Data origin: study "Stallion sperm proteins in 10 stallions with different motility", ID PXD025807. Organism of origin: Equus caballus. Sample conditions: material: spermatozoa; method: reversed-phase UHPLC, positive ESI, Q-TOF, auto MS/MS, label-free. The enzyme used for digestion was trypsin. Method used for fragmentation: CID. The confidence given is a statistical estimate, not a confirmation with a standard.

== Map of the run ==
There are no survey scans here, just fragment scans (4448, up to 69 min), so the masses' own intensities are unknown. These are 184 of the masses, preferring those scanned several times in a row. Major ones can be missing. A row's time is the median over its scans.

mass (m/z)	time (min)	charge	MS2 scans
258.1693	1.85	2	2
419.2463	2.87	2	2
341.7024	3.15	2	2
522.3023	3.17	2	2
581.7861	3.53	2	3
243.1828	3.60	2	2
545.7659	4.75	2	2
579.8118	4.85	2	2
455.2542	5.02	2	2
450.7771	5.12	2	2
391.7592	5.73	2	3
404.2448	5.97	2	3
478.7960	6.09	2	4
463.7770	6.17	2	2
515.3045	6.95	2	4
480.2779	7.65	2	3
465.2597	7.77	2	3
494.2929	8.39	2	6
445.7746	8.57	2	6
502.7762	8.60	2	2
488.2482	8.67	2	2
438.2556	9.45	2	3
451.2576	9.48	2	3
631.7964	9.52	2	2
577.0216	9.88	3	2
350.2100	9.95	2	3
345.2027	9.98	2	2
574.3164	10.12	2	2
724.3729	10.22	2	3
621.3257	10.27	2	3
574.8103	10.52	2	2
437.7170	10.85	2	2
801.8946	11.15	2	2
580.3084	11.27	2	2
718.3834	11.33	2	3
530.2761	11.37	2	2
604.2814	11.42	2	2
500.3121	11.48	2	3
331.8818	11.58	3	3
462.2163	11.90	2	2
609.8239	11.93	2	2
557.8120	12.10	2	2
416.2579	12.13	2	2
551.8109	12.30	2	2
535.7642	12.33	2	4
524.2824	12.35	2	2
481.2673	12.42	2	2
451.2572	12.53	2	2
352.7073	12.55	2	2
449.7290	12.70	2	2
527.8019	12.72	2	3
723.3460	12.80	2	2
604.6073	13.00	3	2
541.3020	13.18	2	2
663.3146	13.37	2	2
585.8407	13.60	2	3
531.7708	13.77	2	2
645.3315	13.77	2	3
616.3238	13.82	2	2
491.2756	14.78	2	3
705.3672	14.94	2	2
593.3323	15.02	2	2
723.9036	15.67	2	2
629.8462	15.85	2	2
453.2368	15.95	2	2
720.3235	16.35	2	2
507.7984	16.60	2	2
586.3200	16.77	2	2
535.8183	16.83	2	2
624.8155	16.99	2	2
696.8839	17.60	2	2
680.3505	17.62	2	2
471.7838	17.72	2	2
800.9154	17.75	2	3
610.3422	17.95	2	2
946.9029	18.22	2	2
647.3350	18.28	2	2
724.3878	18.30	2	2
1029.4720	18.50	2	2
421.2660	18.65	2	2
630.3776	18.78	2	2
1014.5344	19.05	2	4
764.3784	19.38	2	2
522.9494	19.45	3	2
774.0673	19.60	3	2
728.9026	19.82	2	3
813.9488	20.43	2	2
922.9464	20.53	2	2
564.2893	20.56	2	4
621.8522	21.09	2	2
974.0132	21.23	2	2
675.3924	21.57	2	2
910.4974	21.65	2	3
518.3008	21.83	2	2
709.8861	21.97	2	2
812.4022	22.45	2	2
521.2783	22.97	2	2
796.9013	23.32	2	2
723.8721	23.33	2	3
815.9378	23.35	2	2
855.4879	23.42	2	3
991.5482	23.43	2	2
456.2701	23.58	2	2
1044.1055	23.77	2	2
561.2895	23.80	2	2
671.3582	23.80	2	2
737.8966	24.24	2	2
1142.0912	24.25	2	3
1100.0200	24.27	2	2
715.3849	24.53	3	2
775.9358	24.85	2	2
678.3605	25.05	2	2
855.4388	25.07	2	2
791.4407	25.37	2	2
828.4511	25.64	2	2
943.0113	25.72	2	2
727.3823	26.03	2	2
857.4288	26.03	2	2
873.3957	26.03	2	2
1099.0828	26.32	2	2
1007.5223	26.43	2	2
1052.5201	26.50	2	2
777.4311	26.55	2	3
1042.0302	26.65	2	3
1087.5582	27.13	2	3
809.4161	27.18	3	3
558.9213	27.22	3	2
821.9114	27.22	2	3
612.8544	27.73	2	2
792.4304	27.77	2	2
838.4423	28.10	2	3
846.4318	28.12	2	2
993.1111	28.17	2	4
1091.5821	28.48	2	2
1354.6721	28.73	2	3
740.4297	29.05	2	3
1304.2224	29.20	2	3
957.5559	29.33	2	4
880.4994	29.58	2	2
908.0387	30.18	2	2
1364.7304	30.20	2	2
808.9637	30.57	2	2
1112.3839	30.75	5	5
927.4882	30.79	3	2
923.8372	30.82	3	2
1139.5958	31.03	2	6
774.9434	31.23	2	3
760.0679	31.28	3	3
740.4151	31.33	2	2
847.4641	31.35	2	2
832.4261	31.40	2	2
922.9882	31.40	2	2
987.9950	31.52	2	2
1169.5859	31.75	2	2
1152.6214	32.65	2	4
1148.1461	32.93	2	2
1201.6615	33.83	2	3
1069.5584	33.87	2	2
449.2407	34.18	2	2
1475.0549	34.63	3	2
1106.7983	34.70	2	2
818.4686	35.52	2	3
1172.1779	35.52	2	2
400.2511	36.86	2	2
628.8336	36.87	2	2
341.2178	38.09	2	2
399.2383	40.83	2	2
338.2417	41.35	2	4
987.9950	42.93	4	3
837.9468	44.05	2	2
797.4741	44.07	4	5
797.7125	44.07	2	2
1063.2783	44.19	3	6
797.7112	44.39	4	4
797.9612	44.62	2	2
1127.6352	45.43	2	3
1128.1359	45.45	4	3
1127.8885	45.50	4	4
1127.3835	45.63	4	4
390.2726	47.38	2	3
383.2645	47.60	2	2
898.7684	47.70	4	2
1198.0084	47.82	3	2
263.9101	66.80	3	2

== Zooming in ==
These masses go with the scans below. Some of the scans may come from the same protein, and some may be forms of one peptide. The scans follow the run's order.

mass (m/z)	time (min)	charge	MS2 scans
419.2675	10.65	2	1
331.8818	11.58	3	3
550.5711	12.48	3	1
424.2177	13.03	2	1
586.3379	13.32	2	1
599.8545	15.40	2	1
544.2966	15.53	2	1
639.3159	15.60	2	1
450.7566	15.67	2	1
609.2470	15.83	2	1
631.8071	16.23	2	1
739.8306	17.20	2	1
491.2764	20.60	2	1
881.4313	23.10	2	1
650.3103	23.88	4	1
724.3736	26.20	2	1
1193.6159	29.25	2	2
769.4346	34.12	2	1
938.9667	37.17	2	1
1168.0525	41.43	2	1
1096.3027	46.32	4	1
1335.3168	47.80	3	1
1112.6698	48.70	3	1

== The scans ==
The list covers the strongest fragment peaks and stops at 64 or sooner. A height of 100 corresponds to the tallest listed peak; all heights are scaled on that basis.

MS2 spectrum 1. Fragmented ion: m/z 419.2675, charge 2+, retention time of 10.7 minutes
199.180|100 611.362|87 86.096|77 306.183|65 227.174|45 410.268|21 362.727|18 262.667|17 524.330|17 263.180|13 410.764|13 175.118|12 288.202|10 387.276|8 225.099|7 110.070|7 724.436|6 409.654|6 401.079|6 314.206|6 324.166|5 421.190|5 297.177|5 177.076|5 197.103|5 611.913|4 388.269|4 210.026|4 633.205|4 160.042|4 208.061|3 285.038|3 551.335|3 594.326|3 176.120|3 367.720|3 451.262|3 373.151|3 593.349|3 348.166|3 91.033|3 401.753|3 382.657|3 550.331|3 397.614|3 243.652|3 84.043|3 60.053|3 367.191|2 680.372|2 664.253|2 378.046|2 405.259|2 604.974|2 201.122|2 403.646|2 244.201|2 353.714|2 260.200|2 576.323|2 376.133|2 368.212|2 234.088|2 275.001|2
Proposed sequence: LISHVIR
Chance of being right: 99%
Source protein: LRRC37A/B like protein 1 C-terminal domain-containing protein (LOC100063851, A0A9L0T5T2)
Peak assignments:
199.18 → a2
611.36 → y5
86.10 → L/I immonium
306.18 → y5++
227.17 → b2
410.27 → prec-H2O++
362.73 → y6++
262.67 → y4++
524.33 → y4
175.12 → y1
288.20 → y2
387.28 → y3
225.10 → SH internal
110.07 → H immonium
724.44 → y6
314.21 → b3
324.17 → SHV internal
297.18 → y5-H2O++
197.10 → SH-CO internal
594.33 → y5-NH3
176.12 → y1 iso1
451.26 → b4
593.35 → y5-H2O
550.33 → b5
201.12 → IS internal

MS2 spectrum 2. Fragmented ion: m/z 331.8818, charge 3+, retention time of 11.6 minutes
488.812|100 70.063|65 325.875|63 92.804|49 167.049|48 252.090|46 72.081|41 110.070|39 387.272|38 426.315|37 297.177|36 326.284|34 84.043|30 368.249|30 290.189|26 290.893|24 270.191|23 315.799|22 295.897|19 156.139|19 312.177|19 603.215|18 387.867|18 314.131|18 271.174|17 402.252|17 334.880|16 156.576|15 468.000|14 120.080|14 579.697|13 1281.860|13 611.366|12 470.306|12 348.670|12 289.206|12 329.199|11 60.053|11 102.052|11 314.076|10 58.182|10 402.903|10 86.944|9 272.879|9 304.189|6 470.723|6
Compared with scan 1, this peptide measures about 156.10 Da heavier. The peaks in common include scan 1's y3 and y5. Moved by the same mass: scan 1's b3 to 470.31 (b4 here).
Proposed sequence: RLISHVIR
Chance of being right: 95%
Source protein: LRRC37A/B like protein 1 C-terminal domain-containing protein (LOC100063851, A0A9L0T5T2)
Peak assignments:
325.88 → prec-H2O+++
72.08 → V immonium
110.07 → H immonium
387.27 → y3
297.18 → y5-H2O++
270.19 → b2
271.17 → y2-NH3
611.37 → y5
470.31 → b4
304.19 → b5++

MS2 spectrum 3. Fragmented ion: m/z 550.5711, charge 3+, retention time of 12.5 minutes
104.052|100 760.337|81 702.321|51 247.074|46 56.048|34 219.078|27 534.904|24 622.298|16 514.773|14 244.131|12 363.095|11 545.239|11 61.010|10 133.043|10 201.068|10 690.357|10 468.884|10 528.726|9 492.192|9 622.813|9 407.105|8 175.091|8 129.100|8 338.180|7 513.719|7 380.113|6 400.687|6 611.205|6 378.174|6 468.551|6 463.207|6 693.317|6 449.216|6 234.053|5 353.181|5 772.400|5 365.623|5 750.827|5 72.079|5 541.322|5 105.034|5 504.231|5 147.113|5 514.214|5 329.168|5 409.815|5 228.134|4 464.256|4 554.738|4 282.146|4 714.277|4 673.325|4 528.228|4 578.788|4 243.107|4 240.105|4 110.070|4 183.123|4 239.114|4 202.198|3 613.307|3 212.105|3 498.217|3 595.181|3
Proposed sequence: MDC[Carbamidomethyl]SETHVQLAC[Carbamidomethyl]AK
Chance of being right: 99%
Source protein: LRRC37A/B like protein 1 C-terminal domain-containing protein (LOC100063851, A0A9L0T5T2)
Peak assignments:
104.05 → M immonium
702.32 → y12++
247.07 → b2
219.08 → a2
622.30 → y11++
363.10 → DC[Carbamidomethyl]S internal
133.04 → C(cam) immonium
690.36 → y6
468.88 → y12+++ iso1
407.11 → b3
129.10 → y1-H2O
338.18 → THV internal
378.17 → y3
468.55 → y12+++
693.32 → y12-H2O++
449.22 → y4
772.40 → y7-NH3
750.83 → y13-H2O++
72.08 → V immonium
147.11 → y1
228.13 → VQ internal
673.33 → y6-NH3
578.79 → y10++
110.07 → H immonium
239.11 → TH internal
613.31 → y11-H2O++

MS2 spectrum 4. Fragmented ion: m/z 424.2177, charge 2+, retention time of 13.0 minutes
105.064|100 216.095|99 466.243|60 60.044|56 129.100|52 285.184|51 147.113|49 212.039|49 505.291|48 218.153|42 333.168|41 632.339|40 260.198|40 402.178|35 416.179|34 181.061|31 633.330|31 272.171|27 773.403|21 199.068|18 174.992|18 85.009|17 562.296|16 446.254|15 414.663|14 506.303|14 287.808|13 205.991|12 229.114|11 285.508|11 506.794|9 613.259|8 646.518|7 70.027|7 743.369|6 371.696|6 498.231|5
Proposed sequence: SQWLDAK
Chance of being right: 95%
Source protein: Glutathione S-transferase (A0A9L0SB09)
Peak assignments:
216.10 → b2
60.04 → a1
129.10 → y1-H2O
147.11 → y1
218.15 → y2
632.34 → y5
402.18 → b3
199.07 → b2-NH3
446.25 → y4
613.26 → b5-NH3
743.37 → y6-NH3
371.70 → y6-H2O++
498.23 → b4-NH3

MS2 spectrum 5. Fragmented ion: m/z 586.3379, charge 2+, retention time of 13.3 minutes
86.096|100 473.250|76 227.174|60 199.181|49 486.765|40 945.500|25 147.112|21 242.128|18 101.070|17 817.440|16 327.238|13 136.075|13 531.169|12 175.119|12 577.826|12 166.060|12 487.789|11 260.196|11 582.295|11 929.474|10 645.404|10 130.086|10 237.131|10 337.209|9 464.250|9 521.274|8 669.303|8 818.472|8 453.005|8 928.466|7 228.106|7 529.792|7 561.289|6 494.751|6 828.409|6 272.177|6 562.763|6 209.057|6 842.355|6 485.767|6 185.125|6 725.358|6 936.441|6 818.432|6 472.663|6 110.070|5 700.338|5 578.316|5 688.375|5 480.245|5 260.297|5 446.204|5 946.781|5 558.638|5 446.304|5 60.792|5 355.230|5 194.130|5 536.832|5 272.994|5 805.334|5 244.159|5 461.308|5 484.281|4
Proposed sequence: LIQNQESVLK
Chance of being right: 99%
Source protein: Coiled-coil domain containing 136 (CCDC136, F6QKD5)
Peak assignments:
86.10 → L/I immonium
473.25 → y8++
227.17 → b2
199.18 → a2
945.50 → y8
147.11 → y1
101.07 → Q immonium
817.44 → y7
327.24 → a3
577.83 → prec-NH3++
260.20 → y2
130.09 → y1-NH3
464.25 → y8-H2O++
521.27 → y9-NH3++
928.47 → y8-NH3
529.79 → y9++
446.30 → y4
355.23 → b3

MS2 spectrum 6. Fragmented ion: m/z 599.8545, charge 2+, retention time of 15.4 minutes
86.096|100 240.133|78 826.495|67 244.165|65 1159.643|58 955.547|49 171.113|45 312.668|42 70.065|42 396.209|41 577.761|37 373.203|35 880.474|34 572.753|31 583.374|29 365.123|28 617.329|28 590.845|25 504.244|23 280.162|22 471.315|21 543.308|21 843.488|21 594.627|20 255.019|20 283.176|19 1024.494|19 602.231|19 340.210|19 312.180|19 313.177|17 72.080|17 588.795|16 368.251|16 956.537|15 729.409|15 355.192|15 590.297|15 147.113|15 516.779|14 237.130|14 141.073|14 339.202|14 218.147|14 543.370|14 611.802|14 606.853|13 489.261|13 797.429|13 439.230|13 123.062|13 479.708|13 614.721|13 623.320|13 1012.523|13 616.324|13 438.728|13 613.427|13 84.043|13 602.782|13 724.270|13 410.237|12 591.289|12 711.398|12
Proposed sequence: LGSVLLKDEPK
Chance of being right: 99%
Source protein: Fibrous sheath CABYR binding protein (A0A9L0TGR2)
Peak assignments:
86.10 → L/I immonium
240.13 → b3-H2O
826.50 → b8
244.17 → y2
955.55 → b9
171.11 → b2
70.07 → P immonium
373.20 → y3
583.37 → b6
590.85 → prec-H2O++
543.31 → y10++
72.08 → V immonium
729.41 → y6
355.19 → y3-H2O
147.11 → y1
339.20 → b4-H2O
616.32 → y5
84.04 → E-H2O immonium
711.40 → y6-H2O

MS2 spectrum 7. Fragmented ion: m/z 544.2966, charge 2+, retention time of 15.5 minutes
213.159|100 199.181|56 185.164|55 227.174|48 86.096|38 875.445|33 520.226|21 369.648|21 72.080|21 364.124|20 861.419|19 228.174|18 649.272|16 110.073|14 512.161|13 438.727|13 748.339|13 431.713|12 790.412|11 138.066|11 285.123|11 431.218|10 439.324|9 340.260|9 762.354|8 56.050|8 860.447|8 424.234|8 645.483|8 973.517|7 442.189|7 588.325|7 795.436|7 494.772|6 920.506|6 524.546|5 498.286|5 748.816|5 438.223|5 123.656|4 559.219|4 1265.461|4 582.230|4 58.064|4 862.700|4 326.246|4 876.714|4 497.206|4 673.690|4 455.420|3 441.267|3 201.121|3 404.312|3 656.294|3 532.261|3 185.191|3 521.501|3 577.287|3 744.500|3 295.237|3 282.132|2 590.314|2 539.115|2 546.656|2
Proposed sequence: LVLLEDEEK
Chance of being right: 60%
Other possibilities: LIIVEGC[Carbamidomethyl]QR (10%); other (30%)
The fragments do not clearly separate these candidates.
Source protein: A disintegrin and metalloproteinase with thrombospondin motifs 7 (ADAMTS7, F6W0M1), if the peptide is right
Peak assignments under the best match:
213.16 → b2
185.16 → a2
86.10 → L/I immonium
875.45 → y7
520.23 → y4
72.08 → V immonium
649.27 → y5
439.32 → b4
762.35 → y6
438.22 → y7++
326.25 → b3

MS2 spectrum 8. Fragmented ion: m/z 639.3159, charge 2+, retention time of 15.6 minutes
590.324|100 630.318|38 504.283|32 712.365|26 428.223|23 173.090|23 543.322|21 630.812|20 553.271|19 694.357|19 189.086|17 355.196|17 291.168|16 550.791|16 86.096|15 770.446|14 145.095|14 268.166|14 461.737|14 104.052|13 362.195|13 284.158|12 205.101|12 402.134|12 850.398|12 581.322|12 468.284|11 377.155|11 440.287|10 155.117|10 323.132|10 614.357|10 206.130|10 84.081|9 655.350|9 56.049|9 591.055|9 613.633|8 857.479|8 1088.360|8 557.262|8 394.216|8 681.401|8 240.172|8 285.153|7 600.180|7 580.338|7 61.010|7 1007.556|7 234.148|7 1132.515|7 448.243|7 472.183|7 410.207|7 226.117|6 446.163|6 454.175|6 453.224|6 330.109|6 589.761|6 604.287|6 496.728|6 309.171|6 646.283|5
Proposed sequence: ATLS[Phospho]IGNIHGSK
Chance of being right: 98%
Source protein: Fibrous sheath CABYR binding protein (A0A9L0TGR2)
Peak assignments:
590.32 → prec-H3PO4++
630.32 → prec-H2O++
504.28 → y10-H3PO4++
712.37 → y7
428.22 → y4
173.09 → b2
630.81 → prec-NH3++
553.27 → y10++
694.36 → y7-H2O
355.20 → b4-H3PO4
291.17 → y3
86.10 → L/I immonium
145.10 → a2
268.17 → b3-H2O
850.40 → b8
468.28 → b5-H3PO4
84.08 → K-NH3 immonium
655.35 → y6
557.26 → b11-H2O++
285.15 → IGN internal
1007.56 → y10-H3PO4
234.15 → y2
410.21 → y4-H2O
496.73 → y9++

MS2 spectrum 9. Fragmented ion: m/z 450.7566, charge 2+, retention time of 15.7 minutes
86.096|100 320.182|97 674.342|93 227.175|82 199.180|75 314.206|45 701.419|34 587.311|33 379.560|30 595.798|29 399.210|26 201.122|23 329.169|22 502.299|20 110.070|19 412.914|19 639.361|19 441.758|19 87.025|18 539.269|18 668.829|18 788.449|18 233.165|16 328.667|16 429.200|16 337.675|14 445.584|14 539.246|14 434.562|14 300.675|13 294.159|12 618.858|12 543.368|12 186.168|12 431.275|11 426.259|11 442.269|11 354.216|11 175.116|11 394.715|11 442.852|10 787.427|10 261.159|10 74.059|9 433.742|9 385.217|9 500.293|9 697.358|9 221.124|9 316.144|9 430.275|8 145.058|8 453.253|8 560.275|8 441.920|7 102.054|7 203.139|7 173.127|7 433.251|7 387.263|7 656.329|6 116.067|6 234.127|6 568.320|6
Proposed sequence: LLSPDSIR
Chance of being right: 85%
Other possibilities: other (15%)
Source protein: Thioredoxin domain-containing protein 3 (NME8, F7A1E6)
Peak assignments:
86.10 → L/I immonium
674.34 → y6
227.18 → b2
199.18 → a2
314.21 → b3
587.31 → y5
201.12 → LS internal
441.76 → prec-H2O++
328.67 → y6-H2O++
337.68 → y6++
294.16 → y5++
175.12 → y1
787.43 → y7
385.22 → y7-H2O++
173.13 → LS-CO internal
656.33 → y6-H2O

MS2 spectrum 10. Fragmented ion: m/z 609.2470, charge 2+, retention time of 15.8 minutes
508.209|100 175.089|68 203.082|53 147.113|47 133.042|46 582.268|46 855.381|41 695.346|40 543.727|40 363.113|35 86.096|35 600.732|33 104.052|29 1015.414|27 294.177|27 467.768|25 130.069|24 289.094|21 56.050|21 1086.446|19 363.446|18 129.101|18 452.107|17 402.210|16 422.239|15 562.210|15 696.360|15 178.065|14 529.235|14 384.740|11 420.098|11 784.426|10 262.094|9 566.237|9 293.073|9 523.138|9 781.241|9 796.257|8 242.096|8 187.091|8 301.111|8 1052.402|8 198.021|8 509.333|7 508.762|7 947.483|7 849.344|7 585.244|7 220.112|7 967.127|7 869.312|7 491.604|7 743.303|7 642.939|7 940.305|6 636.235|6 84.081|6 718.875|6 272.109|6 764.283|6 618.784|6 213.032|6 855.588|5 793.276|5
Proposed sequence: MAC[Carbamidomethyl]C[Carbamidomethyl]LC[Carbamidomethyl]QFK
Chance of being right: 99%
Source protein: LRRC37A/B like protein 1 C-terminal domain-containing protein (LOC100063851, A0A9L0T5T2)
Peak assignments:
508.21 → y7++
175.09 → a2
203.08 → b2
147.11 → y1
133.04 → C(cam) immonium
582.27 → y4
855.38 → y6
695.35 → y5
543.73 → y8++
363.11 → b3
86.10 → L/I immonium
600.73 → prec-NH3++
104.05 → M immonium
1015.41 → y7
294.18 → y2
289.09 → C[Carbamidomethyl]Q internal
1086.45 → y8
129.10 → y1-H2O
422.24 → y3
562.21 → C[Carbamidomethyl]LC[Carbamidomethyl]Q internal
523.14 → b4
796.26 → b6
636.24 → b5
84.08 → K-NH3 immonium

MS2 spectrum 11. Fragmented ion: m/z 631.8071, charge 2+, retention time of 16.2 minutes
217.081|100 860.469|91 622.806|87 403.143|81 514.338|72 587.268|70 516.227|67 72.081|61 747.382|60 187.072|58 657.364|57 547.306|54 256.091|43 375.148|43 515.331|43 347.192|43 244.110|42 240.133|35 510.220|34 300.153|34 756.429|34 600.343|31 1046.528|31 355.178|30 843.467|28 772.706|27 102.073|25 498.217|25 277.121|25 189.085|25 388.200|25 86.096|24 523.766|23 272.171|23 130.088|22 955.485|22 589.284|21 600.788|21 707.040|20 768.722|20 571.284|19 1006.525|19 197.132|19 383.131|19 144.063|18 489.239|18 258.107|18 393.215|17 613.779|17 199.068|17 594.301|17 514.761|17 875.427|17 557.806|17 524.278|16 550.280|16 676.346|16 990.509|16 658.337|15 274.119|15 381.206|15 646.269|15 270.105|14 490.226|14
Proposed sequence: DTGELAESLAEK
Chance of being right: 99%
Source protein: LRRC37A/B like protein 1 C-terminal domain-containing protein (LOC100063851, A0A9L0T5T2)
Peak assignments:
217.08 → b2
860.47 → y8
622.81 → prec-H2O++
403.14 → b4
587.27 → b6
516.23 → b5
747.38 → y7
187.07 → GE internal
547.31 → y5
256.09 → b3-H2O
375.15 → a4
347.19 → y3
300.15 → GEL internal
1046.53 → y10
498.22 → b5-H2O
189.09 → a2
86.10 → L/I immonium
523.77 → y10++
130.09 → y1-NH3
199.07 → b2-H2O
514.76 → y10-H2O++
676.35 → y6
658.34 → y6-H2O

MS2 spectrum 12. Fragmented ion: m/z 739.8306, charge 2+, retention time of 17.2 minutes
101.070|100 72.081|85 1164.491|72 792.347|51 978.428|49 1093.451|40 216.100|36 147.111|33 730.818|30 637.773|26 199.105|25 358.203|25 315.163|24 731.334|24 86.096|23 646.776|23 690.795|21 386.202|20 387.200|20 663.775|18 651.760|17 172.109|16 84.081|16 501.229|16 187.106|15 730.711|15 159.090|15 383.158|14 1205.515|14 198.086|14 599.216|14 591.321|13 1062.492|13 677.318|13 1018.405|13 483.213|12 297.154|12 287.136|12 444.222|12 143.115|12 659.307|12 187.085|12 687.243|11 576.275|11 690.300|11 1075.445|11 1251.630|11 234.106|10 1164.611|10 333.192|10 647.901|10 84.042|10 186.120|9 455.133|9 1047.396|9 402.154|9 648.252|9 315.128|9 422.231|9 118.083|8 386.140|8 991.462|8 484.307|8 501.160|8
Proposed sequence: VSQADWDTDQWK
Chance of being right: 99%
Source protein: LRRC37A/B like protein 1 C-terminal domain-containing protein (LOC100063851, A0A9L0T5T2)
Peak assignments:
101.07 → Q immonium
72.08 → V immonium
1164.49 → y9
792.35 → y6
978.43 → y7
1093.45 → y8
147.11 → y1
730.82 → prec-H2O++
637.77 → y10-H2O++
315.16 → b3
646.78 → y10++
386.20 → b4
84.08 → K-NH3 immonium
501.23 → b5
187.11 → b2
159.09 → W immonium
677.32 → y5
1018.41 → b9
483.21 → b5-H2O
297.15 → b3-H2O
287.14 → SQA internal
444.22 → y3-NH3
659.31 → y5-H2O
576.28 → y4
690.30 → y11++
1075.45 → y8-H2O
333.19 → y2
315.13 → QAD internal

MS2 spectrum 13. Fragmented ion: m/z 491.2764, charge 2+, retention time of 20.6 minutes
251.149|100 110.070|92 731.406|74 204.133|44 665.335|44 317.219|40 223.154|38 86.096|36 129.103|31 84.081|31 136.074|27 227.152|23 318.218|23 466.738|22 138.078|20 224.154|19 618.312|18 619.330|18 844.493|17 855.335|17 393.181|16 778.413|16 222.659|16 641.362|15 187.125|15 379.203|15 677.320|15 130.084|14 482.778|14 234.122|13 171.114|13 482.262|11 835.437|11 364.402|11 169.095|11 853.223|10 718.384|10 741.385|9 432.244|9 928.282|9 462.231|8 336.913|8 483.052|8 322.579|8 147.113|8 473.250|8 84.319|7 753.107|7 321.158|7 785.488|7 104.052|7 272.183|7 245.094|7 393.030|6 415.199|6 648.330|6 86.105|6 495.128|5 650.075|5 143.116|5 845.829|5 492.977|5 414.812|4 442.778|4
Proposed sequence: HLIWDLGK
Chance of being right: 99%
Source protein: Succinate dehydrogenase cytochrome b560 subunit, mitochondrial (SDHC, A0A5F5PEQ5)
Peak assignments:
251.15 → b2
110.07 → H immonium
731.41 → y6
204.13 → y2
665.34 → b5
317.22 → y3
223.15 → a2
86.10 → L/I immonium
129.10 → y1-H2O
84.08 → K-NH3 immonium
844.49 → y7
778.41 → b6
130.08 → y1-NH3
835.44 → b7
432.24 → y4
147.11 → y1
415.20 → IWD internal

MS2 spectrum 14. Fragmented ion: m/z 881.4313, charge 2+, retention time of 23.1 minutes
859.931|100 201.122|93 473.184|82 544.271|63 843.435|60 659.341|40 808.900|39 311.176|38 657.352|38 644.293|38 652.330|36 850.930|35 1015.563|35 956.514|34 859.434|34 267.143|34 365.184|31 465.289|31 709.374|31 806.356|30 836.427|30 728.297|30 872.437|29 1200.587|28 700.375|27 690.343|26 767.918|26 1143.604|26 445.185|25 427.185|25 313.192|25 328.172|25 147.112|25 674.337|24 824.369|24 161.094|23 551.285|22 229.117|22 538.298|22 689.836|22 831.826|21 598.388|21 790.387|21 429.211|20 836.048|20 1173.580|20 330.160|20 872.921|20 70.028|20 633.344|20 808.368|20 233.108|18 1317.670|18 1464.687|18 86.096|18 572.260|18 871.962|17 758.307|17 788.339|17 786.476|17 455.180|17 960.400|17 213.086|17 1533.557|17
Proposed sequence: ETVDPTYLWIGPNEK
Chance of being right: 99%
Source protein: Zona pellucida binding protein 2 (ZPBP2, A0A9L0SAS8)
Peak assignments:
544.27 → y5
843.44 → y7
659.34 → y11++
657.35 → y6
956.51 → y8
806.36 → b7
872.44 → prec-H2O++
1200.59 → b10-H2O
445.19 → b4
427.19 → b4-H2O
147.11 → y1
551.29 → y9-H2O++
330.16 → b3
872.92 → prec-NH3++
1317.67 → y11
86.10 → L/I immonium
788.34 → b7-H2O
213.09 → b2-H2O

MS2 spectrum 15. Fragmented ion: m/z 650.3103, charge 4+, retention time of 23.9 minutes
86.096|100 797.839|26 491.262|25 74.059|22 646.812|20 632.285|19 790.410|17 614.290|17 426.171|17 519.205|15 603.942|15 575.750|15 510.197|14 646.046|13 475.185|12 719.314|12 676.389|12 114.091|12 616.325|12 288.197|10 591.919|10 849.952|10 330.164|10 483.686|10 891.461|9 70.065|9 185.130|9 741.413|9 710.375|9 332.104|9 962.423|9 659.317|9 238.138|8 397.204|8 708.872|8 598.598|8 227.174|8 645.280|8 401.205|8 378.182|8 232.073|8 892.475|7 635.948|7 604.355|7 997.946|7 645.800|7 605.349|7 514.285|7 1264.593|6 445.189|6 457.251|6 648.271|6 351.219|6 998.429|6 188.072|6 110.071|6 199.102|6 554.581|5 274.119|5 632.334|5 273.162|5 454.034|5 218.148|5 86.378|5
Proposed sequence: NHC[Carbamidomethyl]HVAC[Carbamidomethyl]SALLTDDLTDAIIC[Carbamidomethyl]AK
Chance of being right: 99%
Source protein: Lysozyme D1 (LOC100055156, F7DXW1)
Peak assignments:
86.10 → L/I immonium
797.84 → b14++
491.26 → y4
74.06 → y1++
632.29 → b11++
790.41 → y7
519.21 → b9++
575.75 → b10++
510.20 → b9-H2O++
646.05 → prec-NH3++++
719.31 → b6
330.16 → LTD internal
483.69 → b8++
891.46 → y8
185.13 → AL internal
962.42 → b17++
659.32 → y12-H2O++
227.17 → LL internal
401.21 → LTDA internal
378.18 → y3
232.07 → AC[Carbamidomethyl] internal
604.36 → y5
997.95 → b18++
645.80 → prec-H2O++++
445.19 → LTDD internal
648.27 → b5
110.07 → H immonium
274.12 → IC[Carbamidomethyl] internal
218.15 → y2

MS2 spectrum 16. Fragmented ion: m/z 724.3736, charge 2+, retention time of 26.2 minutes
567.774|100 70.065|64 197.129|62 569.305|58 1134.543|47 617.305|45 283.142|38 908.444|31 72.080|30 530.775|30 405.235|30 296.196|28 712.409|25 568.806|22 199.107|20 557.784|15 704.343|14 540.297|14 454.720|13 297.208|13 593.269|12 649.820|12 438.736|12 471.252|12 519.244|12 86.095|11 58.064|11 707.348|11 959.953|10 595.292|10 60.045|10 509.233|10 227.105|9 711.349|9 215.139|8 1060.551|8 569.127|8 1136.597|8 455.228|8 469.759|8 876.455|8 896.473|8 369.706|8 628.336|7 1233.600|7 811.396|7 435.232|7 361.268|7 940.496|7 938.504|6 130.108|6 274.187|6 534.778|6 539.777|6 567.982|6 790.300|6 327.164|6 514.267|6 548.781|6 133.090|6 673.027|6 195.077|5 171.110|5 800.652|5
Proposed sequence: ITVPEPFQMMVR
Chance of being right: 99%
Source protein: Protein FAM161A (FAM161A, F6QRD3)
Peak assignments:
567.77 → y9++
70.07 → P immonium
197.13 → b2-H2O
1134.54 → y9
617.31 → y10++
908.44 → y7
72.08 → V immonium
405.24 → y3
296.20 → b3-H2O
540.30 → b5
454.72 → y7++
519.24 → y8++
86.10 → L/I immonium
215.14 → b2
1233.60 → y10
811.40 → y6
274.19 → y2

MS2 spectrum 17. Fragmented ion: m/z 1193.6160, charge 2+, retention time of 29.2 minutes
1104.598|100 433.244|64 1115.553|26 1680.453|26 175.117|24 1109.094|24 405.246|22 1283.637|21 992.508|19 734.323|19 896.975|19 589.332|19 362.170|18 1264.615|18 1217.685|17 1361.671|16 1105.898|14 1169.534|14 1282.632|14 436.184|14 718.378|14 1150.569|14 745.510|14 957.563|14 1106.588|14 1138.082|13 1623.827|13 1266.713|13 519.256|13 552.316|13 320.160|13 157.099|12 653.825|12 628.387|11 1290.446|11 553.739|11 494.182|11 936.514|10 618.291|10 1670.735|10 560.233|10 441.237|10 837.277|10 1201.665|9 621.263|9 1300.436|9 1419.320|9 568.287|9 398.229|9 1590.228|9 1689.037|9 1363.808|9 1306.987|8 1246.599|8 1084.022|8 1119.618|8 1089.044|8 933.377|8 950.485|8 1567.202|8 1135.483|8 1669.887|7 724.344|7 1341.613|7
Proposed sequence: GVYIVGSSGFDSIPADLGVIYTR
Chance of being right: 90%
Source protein: Saccharopine dehydrogenase-like oxidoreductase (SCCPDH, F6VHF2)
Peak assignments:
1104.60 → y10
433.24 → b4
1115.55 → y21++
175.12 → y1
405.25 → a4
1283.64 → b13 iso1
589.33 → b6
1264.62 → b13-H2O
1217.69 → y11
1361.67 → b14-H2O
1169.53 → b12
1282.63 → b13
1106.59 → y21-H2O++
1623.83 → y15
552.32 → y4
320.16 → b3
157.10 → b2
936.51 → y8

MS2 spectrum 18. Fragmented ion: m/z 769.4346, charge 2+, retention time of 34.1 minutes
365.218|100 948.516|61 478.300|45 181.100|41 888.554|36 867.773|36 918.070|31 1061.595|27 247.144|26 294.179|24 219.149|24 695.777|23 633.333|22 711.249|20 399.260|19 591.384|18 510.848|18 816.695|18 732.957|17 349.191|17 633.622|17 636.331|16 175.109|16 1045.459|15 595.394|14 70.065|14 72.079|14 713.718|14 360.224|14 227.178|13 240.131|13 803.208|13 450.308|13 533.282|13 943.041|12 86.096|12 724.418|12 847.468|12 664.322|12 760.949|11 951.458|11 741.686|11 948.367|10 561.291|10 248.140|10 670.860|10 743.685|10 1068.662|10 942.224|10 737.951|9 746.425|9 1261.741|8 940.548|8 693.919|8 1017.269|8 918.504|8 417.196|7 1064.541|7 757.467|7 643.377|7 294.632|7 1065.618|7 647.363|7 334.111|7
Proposed sequence: VFILLSTVMTWAR as its M+1 isotope
Chance of being right: 70%
Other possibilities: other (30%)
Source protein: Adenylate kinase 7 (AK7, A0A5F5PQX6), if the peptide is right
Peak assignments:
247.14 → b2
219.15 → a2
72.08 → V immonium
360.22 → b3
533.28 → y4
86.10 → L/I immonium
664.32 → y5
951.46 → y8
1064.54 → y9

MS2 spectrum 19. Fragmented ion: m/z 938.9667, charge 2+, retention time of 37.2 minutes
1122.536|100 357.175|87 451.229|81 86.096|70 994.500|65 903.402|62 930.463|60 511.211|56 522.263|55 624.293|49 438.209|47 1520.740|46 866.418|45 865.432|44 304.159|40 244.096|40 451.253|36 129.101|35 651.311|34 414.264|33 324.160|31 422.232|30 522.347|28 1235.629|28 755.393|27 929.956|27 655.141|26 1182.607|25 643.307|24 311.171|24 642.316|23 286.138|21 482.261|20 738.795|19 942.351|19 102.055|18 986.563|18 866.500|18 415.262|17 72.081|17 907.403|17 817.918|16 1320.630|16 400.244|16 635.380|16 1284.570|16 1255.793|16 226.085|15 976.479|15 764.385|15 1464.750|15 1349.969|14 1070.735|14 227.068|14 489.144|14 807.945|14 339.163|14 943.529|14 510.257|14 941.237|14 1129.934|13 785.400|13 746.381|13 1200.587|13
Proposed sequence: ENIGDLIQETLEAFER
Chance of being right: 99%
Source protein: Parkin coregulated (PACRG, A0A3Q2HYS0)
Peak assignments:
1122.54 → y9
357.18 → b3
451.23 → y3
86.10 → L/I immonium
994.50 → y8
930.46 → prec-NH3++
511.21 → b5-H2O
522.26 → y4
624.29 → b6-H2O
1520.74 → y13
866.42 → b8-NH3
865.43 → y7
304.16 → y2
244.10 → b2
651.31 → y5
1235.63 → y10
755.39 → b7
929.96 → prec-H2O++
642.32 → b6
286.14 → IGD internal
102.06 → a1
226.09 → b2-H2O
976.48 → y8-H2O
764.39 → y6
227.07 → b2-NH3
339.16 → b3-H2O
746.38 → y6-H2O

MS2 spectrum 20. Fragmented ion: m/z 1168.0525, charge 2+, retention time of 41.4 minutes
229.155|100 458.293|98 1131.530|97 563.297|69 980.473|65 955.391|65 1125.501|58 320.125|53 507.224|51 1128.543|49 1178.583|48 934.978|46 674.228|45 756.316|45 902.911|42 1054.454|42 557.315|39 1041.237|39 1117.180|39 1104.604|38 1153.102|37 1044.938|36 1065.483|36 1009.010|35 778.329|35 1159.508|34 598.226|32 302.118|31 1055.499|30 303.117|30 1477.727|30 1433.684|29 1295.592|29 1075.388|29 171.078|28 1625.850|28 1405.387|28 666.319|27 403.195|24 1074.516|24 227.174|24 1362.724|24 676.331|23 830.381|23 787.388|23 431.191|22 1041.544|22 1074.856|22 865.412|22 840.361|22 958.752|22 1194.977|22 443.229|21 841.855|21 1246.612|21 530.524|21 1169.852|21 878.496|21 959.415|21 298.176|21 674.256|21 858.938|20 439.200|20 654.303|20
Proposed sequence: TSMFPFFDIAHYLVSVMAMK
Chance of being right: 90%
Source protein: Transmembrane protein 38B (TMEM38B, F7BD42)
Peak assignments:
955.39 → b8-H2O
320.13 → b3
1178.58 → y10
934.98 → y16++
302.12 → b3-H2O
1477.73 → y13
171.08 → b2-H2O
666.32 → y6
1362.72 → y12
1041.54 → y9
840.36 → b7-H2O
878.50 → y8

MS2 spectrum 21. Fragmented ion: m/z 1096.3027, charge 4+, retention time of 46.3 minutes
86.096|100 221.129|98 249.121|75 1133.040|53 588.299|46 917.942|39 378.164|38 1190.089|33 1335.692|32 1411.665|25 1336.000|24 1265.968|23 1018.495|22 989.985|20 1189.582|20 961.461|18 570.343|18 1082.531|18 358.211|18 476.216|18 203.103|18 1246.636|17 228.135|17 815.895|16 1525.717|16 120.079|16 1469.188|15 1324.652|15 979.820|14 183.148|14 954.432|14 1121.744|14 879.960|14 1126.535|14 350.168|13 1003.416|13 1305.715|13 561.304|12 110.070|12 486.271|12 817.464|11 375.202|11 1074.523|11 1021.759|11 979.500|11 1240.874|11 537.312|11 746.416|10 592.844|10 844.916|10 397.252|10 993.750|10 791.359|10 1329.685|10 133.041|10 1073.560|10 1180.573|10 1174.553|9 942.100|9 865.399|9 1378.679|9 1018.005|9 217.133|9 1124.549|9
Proposed sequence: TFEPLPFLQFINLGC[Carbamidomethyl]NLLTELSFGTFQAWHGMQFLHK
Chance of being right: 90%
Source protein: LRRC37A/B like protein 1 C-terminal domain-containing protein (LOC100063851, A0A9L0T5T2)
Peak assignments:
86.10 → L/I immonium
221.13 → a2
249.12 → b2
1133.04 → y19++
588.30 → b5
917.94 → y15++
378.16 → b3
1190.09 → y20++ iso1
1411.67 → y24++
1189.58 → y20++
961.46 → y16++
1082.53 → y18++
358.21 → LPF internal
228.14 → IN internal
815.90 → y13++
120.08 → F immonium
350.17 → a3
110.07 → H immonium
486.27 → PFLQ internal
375.20 → FIN internal
746.42 → PFLQFI internal
397.25 → y3
133.04 → C(cam) immonium
1073.56 → b9
1180.57 → y20-H2O++
1378.68 → y35+++
1018.01 → y17++

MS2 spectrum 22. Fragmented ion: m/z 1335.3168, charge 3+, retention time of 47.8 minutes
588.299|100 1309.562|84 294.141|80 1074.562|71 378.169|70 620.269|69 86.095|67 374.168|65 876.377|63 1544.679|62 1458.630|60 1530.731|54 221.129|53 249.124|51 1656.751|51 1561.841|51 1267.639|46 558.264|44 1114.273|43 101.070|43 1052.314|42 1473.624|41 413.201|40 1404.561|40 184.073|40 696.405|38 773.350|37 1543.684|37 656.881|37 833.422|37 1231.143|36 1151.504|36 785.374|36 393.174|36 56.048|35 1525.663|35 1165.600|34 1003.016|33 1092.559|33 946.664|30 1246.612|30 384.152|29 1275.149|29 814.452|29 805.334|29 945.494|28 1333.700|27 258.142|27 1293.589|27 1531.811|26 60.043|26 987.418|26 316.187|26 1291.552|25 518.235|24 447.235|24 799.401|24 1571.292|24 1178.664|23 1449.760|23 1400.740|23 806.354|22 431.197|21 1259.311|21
Compared with scan 21, the neutral mass is about 378.25 Da lighter. Shared peaks include scan 21's b2, b3 and b5.
Proposed sequence: TFEPLPFLQFINLGC[Carbamidomethyl]NLLTELSFGTFQAWHGMQF
Chance of being right: 90%
Source protein: LRRC37A/B like protein 1 C-terminal domain-containing protein (LOC100063851, A0A9L0T5T2)
Peak assignments:
588.30 → b5
1309.56 → y11
294.14 → y2
378.17 → b3
86.10 → L/I immonium
374.17 → FEP internal
876.38 → y7
1544.68 → y13 iso1
221.13 → a2
249.12 → b2
1656.75 → y14
101.07 → Q immonium
696.41 → PLPFLQ internal
1543.68 → y13
1151.50 → y9
393.17 → SFGT internal
1525.66 → y13-H2O
805.33 → y6
945.49 → b8
1333.70 → b11
60.04 → S immonium
987.42 → y8-NH3
1291.55 → y11-H2O

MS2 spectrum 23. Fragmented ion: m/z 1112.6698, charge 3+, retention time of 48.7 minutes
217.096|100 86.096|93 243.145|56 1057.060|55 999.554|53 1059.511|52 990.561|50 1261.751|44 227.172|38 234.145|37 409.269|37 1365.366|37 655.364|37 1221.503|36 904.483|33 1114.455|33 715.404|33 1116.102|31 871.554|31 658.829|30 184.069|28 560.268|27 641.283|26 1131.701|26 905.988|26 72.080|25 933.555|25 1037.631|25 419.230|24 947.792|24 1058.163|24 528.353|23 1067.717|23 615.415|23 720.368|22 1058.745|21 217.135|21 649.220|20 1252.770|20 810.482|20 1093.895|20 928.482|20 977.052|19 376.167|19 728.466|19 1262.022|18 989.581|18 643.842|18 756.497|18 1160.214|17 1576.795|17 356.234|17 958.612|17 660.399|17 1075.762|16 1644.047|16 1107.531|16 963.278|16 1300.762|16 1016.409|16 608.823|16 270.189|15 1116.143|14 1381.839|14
Proposed sequence: IIFSLNKGIFLLLIRFILFGIAILGGVC[Carbamidomethyl]SK
Chance of being right: 90%
Source protein: Disintegrin and metalloproteinase domain-containing protein 20-like (A0A3Q2HAU9)
Peak assignments:
86.10 → L/I immonium
999.55 → y10-H2O
227.17 → b2
234.15 → y2
1365.37 → b24++
904.48 → y9
715.40 → y14-H2O++
871.55 → b15++
1131.70 → b19++
72.08 → V immonium
1058.16 → b18++
720.37 → y7
376.17 → y3-H2O
728.47 → b13-NH3++
1160.21 → b20++
356.23 → b3-H2O
1381.84 → y25++

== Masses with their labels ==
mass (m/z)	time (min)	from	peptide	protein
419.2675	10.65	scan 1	LISHVIR	LRRC37A/B like protein 1 C-terminal domain-containing protein (A0A9L0T5T2)
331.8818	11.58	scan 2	RLISHVIR	LRRC37A/B like protein 1 C-terminal domain-containing protein (A0A9L0T5T2)
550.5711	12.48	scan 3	MDC[Carbamidomethyl]SETHVQLAC[Carbamidomethyl]AK	LRRC37A/B like protein 1 C-terminal domain-containing protein (A0A9L0T5T2)
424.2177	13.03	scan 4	SQWLDAK	Glutathione S-transferase (A0A9L0SB09)
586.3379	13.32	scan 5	LIQNQESVLK	CCDC136
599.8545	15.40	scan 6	LGSVLLKDEPK	Fibrous sheath CABYR binding protein (A0A9L0TGR2)
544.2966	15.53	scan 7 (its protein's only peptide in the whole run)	LVLLEDEEK (uncertain)	ADAMTS7, if the peptide is right (rests on one peptide)
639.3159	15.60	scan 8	ATLS[Phospho]IGNIHGSK	Fibrous sheath CABYR binding protein (A0A9L0TGR2)
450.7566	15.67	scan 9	LLSPDSIR	NME8
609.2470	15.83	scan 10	MAC[Carbamidomethyl]C[Carbamidomethyl]LC[Carbamidomethyl]QFK	LRRC37A/B like protein 1 C-terminal domain-containing protein (A0A9L0T5T2)
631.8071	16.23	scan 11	DTGELAESLAEK	LRRC37A/B like protein 1 C-terminal domain-containing protein (A0A9L0T5T2)
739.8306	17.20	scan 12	VSQADWDTDQWK	LRRC37A/B like protein 1 C-terminal domain-containing protein (A0A9L0T5T2)
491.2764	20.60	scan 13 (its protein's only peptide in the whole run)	HLIWDLGK	SDHC (rests on one peptide)
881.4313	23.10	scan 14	ETVDPTYLWIGPNEK	ZPBP2
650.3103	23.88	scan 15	NHC[Carbamidomethyl]HVAC[Carbamidomethyl]SALLTDDLTDAIIC[Carbamidomethyl]AK	Lysozyme D1 (F7DXW1)
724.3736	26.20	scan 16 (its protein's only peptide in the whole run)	ITVPEPFQMMVR	FAM161A (rests on one peptide)
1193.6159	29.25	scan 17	GVYIVGSSGFDSIPADLGVIYTR	SCCPDH
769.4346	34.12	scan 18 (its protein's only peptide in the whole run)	VFILLSTVMTWAR as its M+1 isotope (uncertain)	AK7, if the peptide is right (rests on one peptide)
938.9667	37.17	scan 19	ENIGDLIQETLEAFER	PACRG
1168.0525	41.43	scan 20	TSMFPFFDIAHYLVSVMAMK	TMEM38B
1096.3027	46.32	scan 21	TFEPLPFLQFINLGC[Carbamidomethyl]NLLTELSFGTFQAWHGMQFLHK	LRRC37A/B like protein 1 C-terminal domain-containing protein (A0A9L0T5T2)
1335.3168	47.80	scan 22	TFEPLPFLQFINLGC[Carbamidomethyl]NLLTELSFGTFQAWHGMQF	LRRC37A/B like protein 1 C-terminal domain-containing protein (A0A9L0T5T2)
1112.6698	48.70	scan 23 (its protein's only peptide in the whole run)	IIFSLNKGIFLLLIRFILFGIAILGGVC[Carbamidomethyl]SK	Disintegrin and metalloproteinase domain-containing protein 20-like (A0A3Q2HAU9) (rests on one peptide)

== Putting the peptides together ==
- Scans 1, 2, 3, 10, 11, 12, 21 and 22: 8 peptides of LRRC37A/B like protein 1 C-terminal domain-containing protein (LOC100063851, A0A9L0T5T2). These scans cover residues 1184-1220, 1276-1284, 1835-1842, 1846-1859, 1879-1890 and 2027-2038 of its 2060 residues.
- Scans 6 and 8: 2 peptides of Fibrous sheath CABYR binding protein (A0A9L0TGR2). These scans cover residues 54-65 and 689-699 of its 735 residues.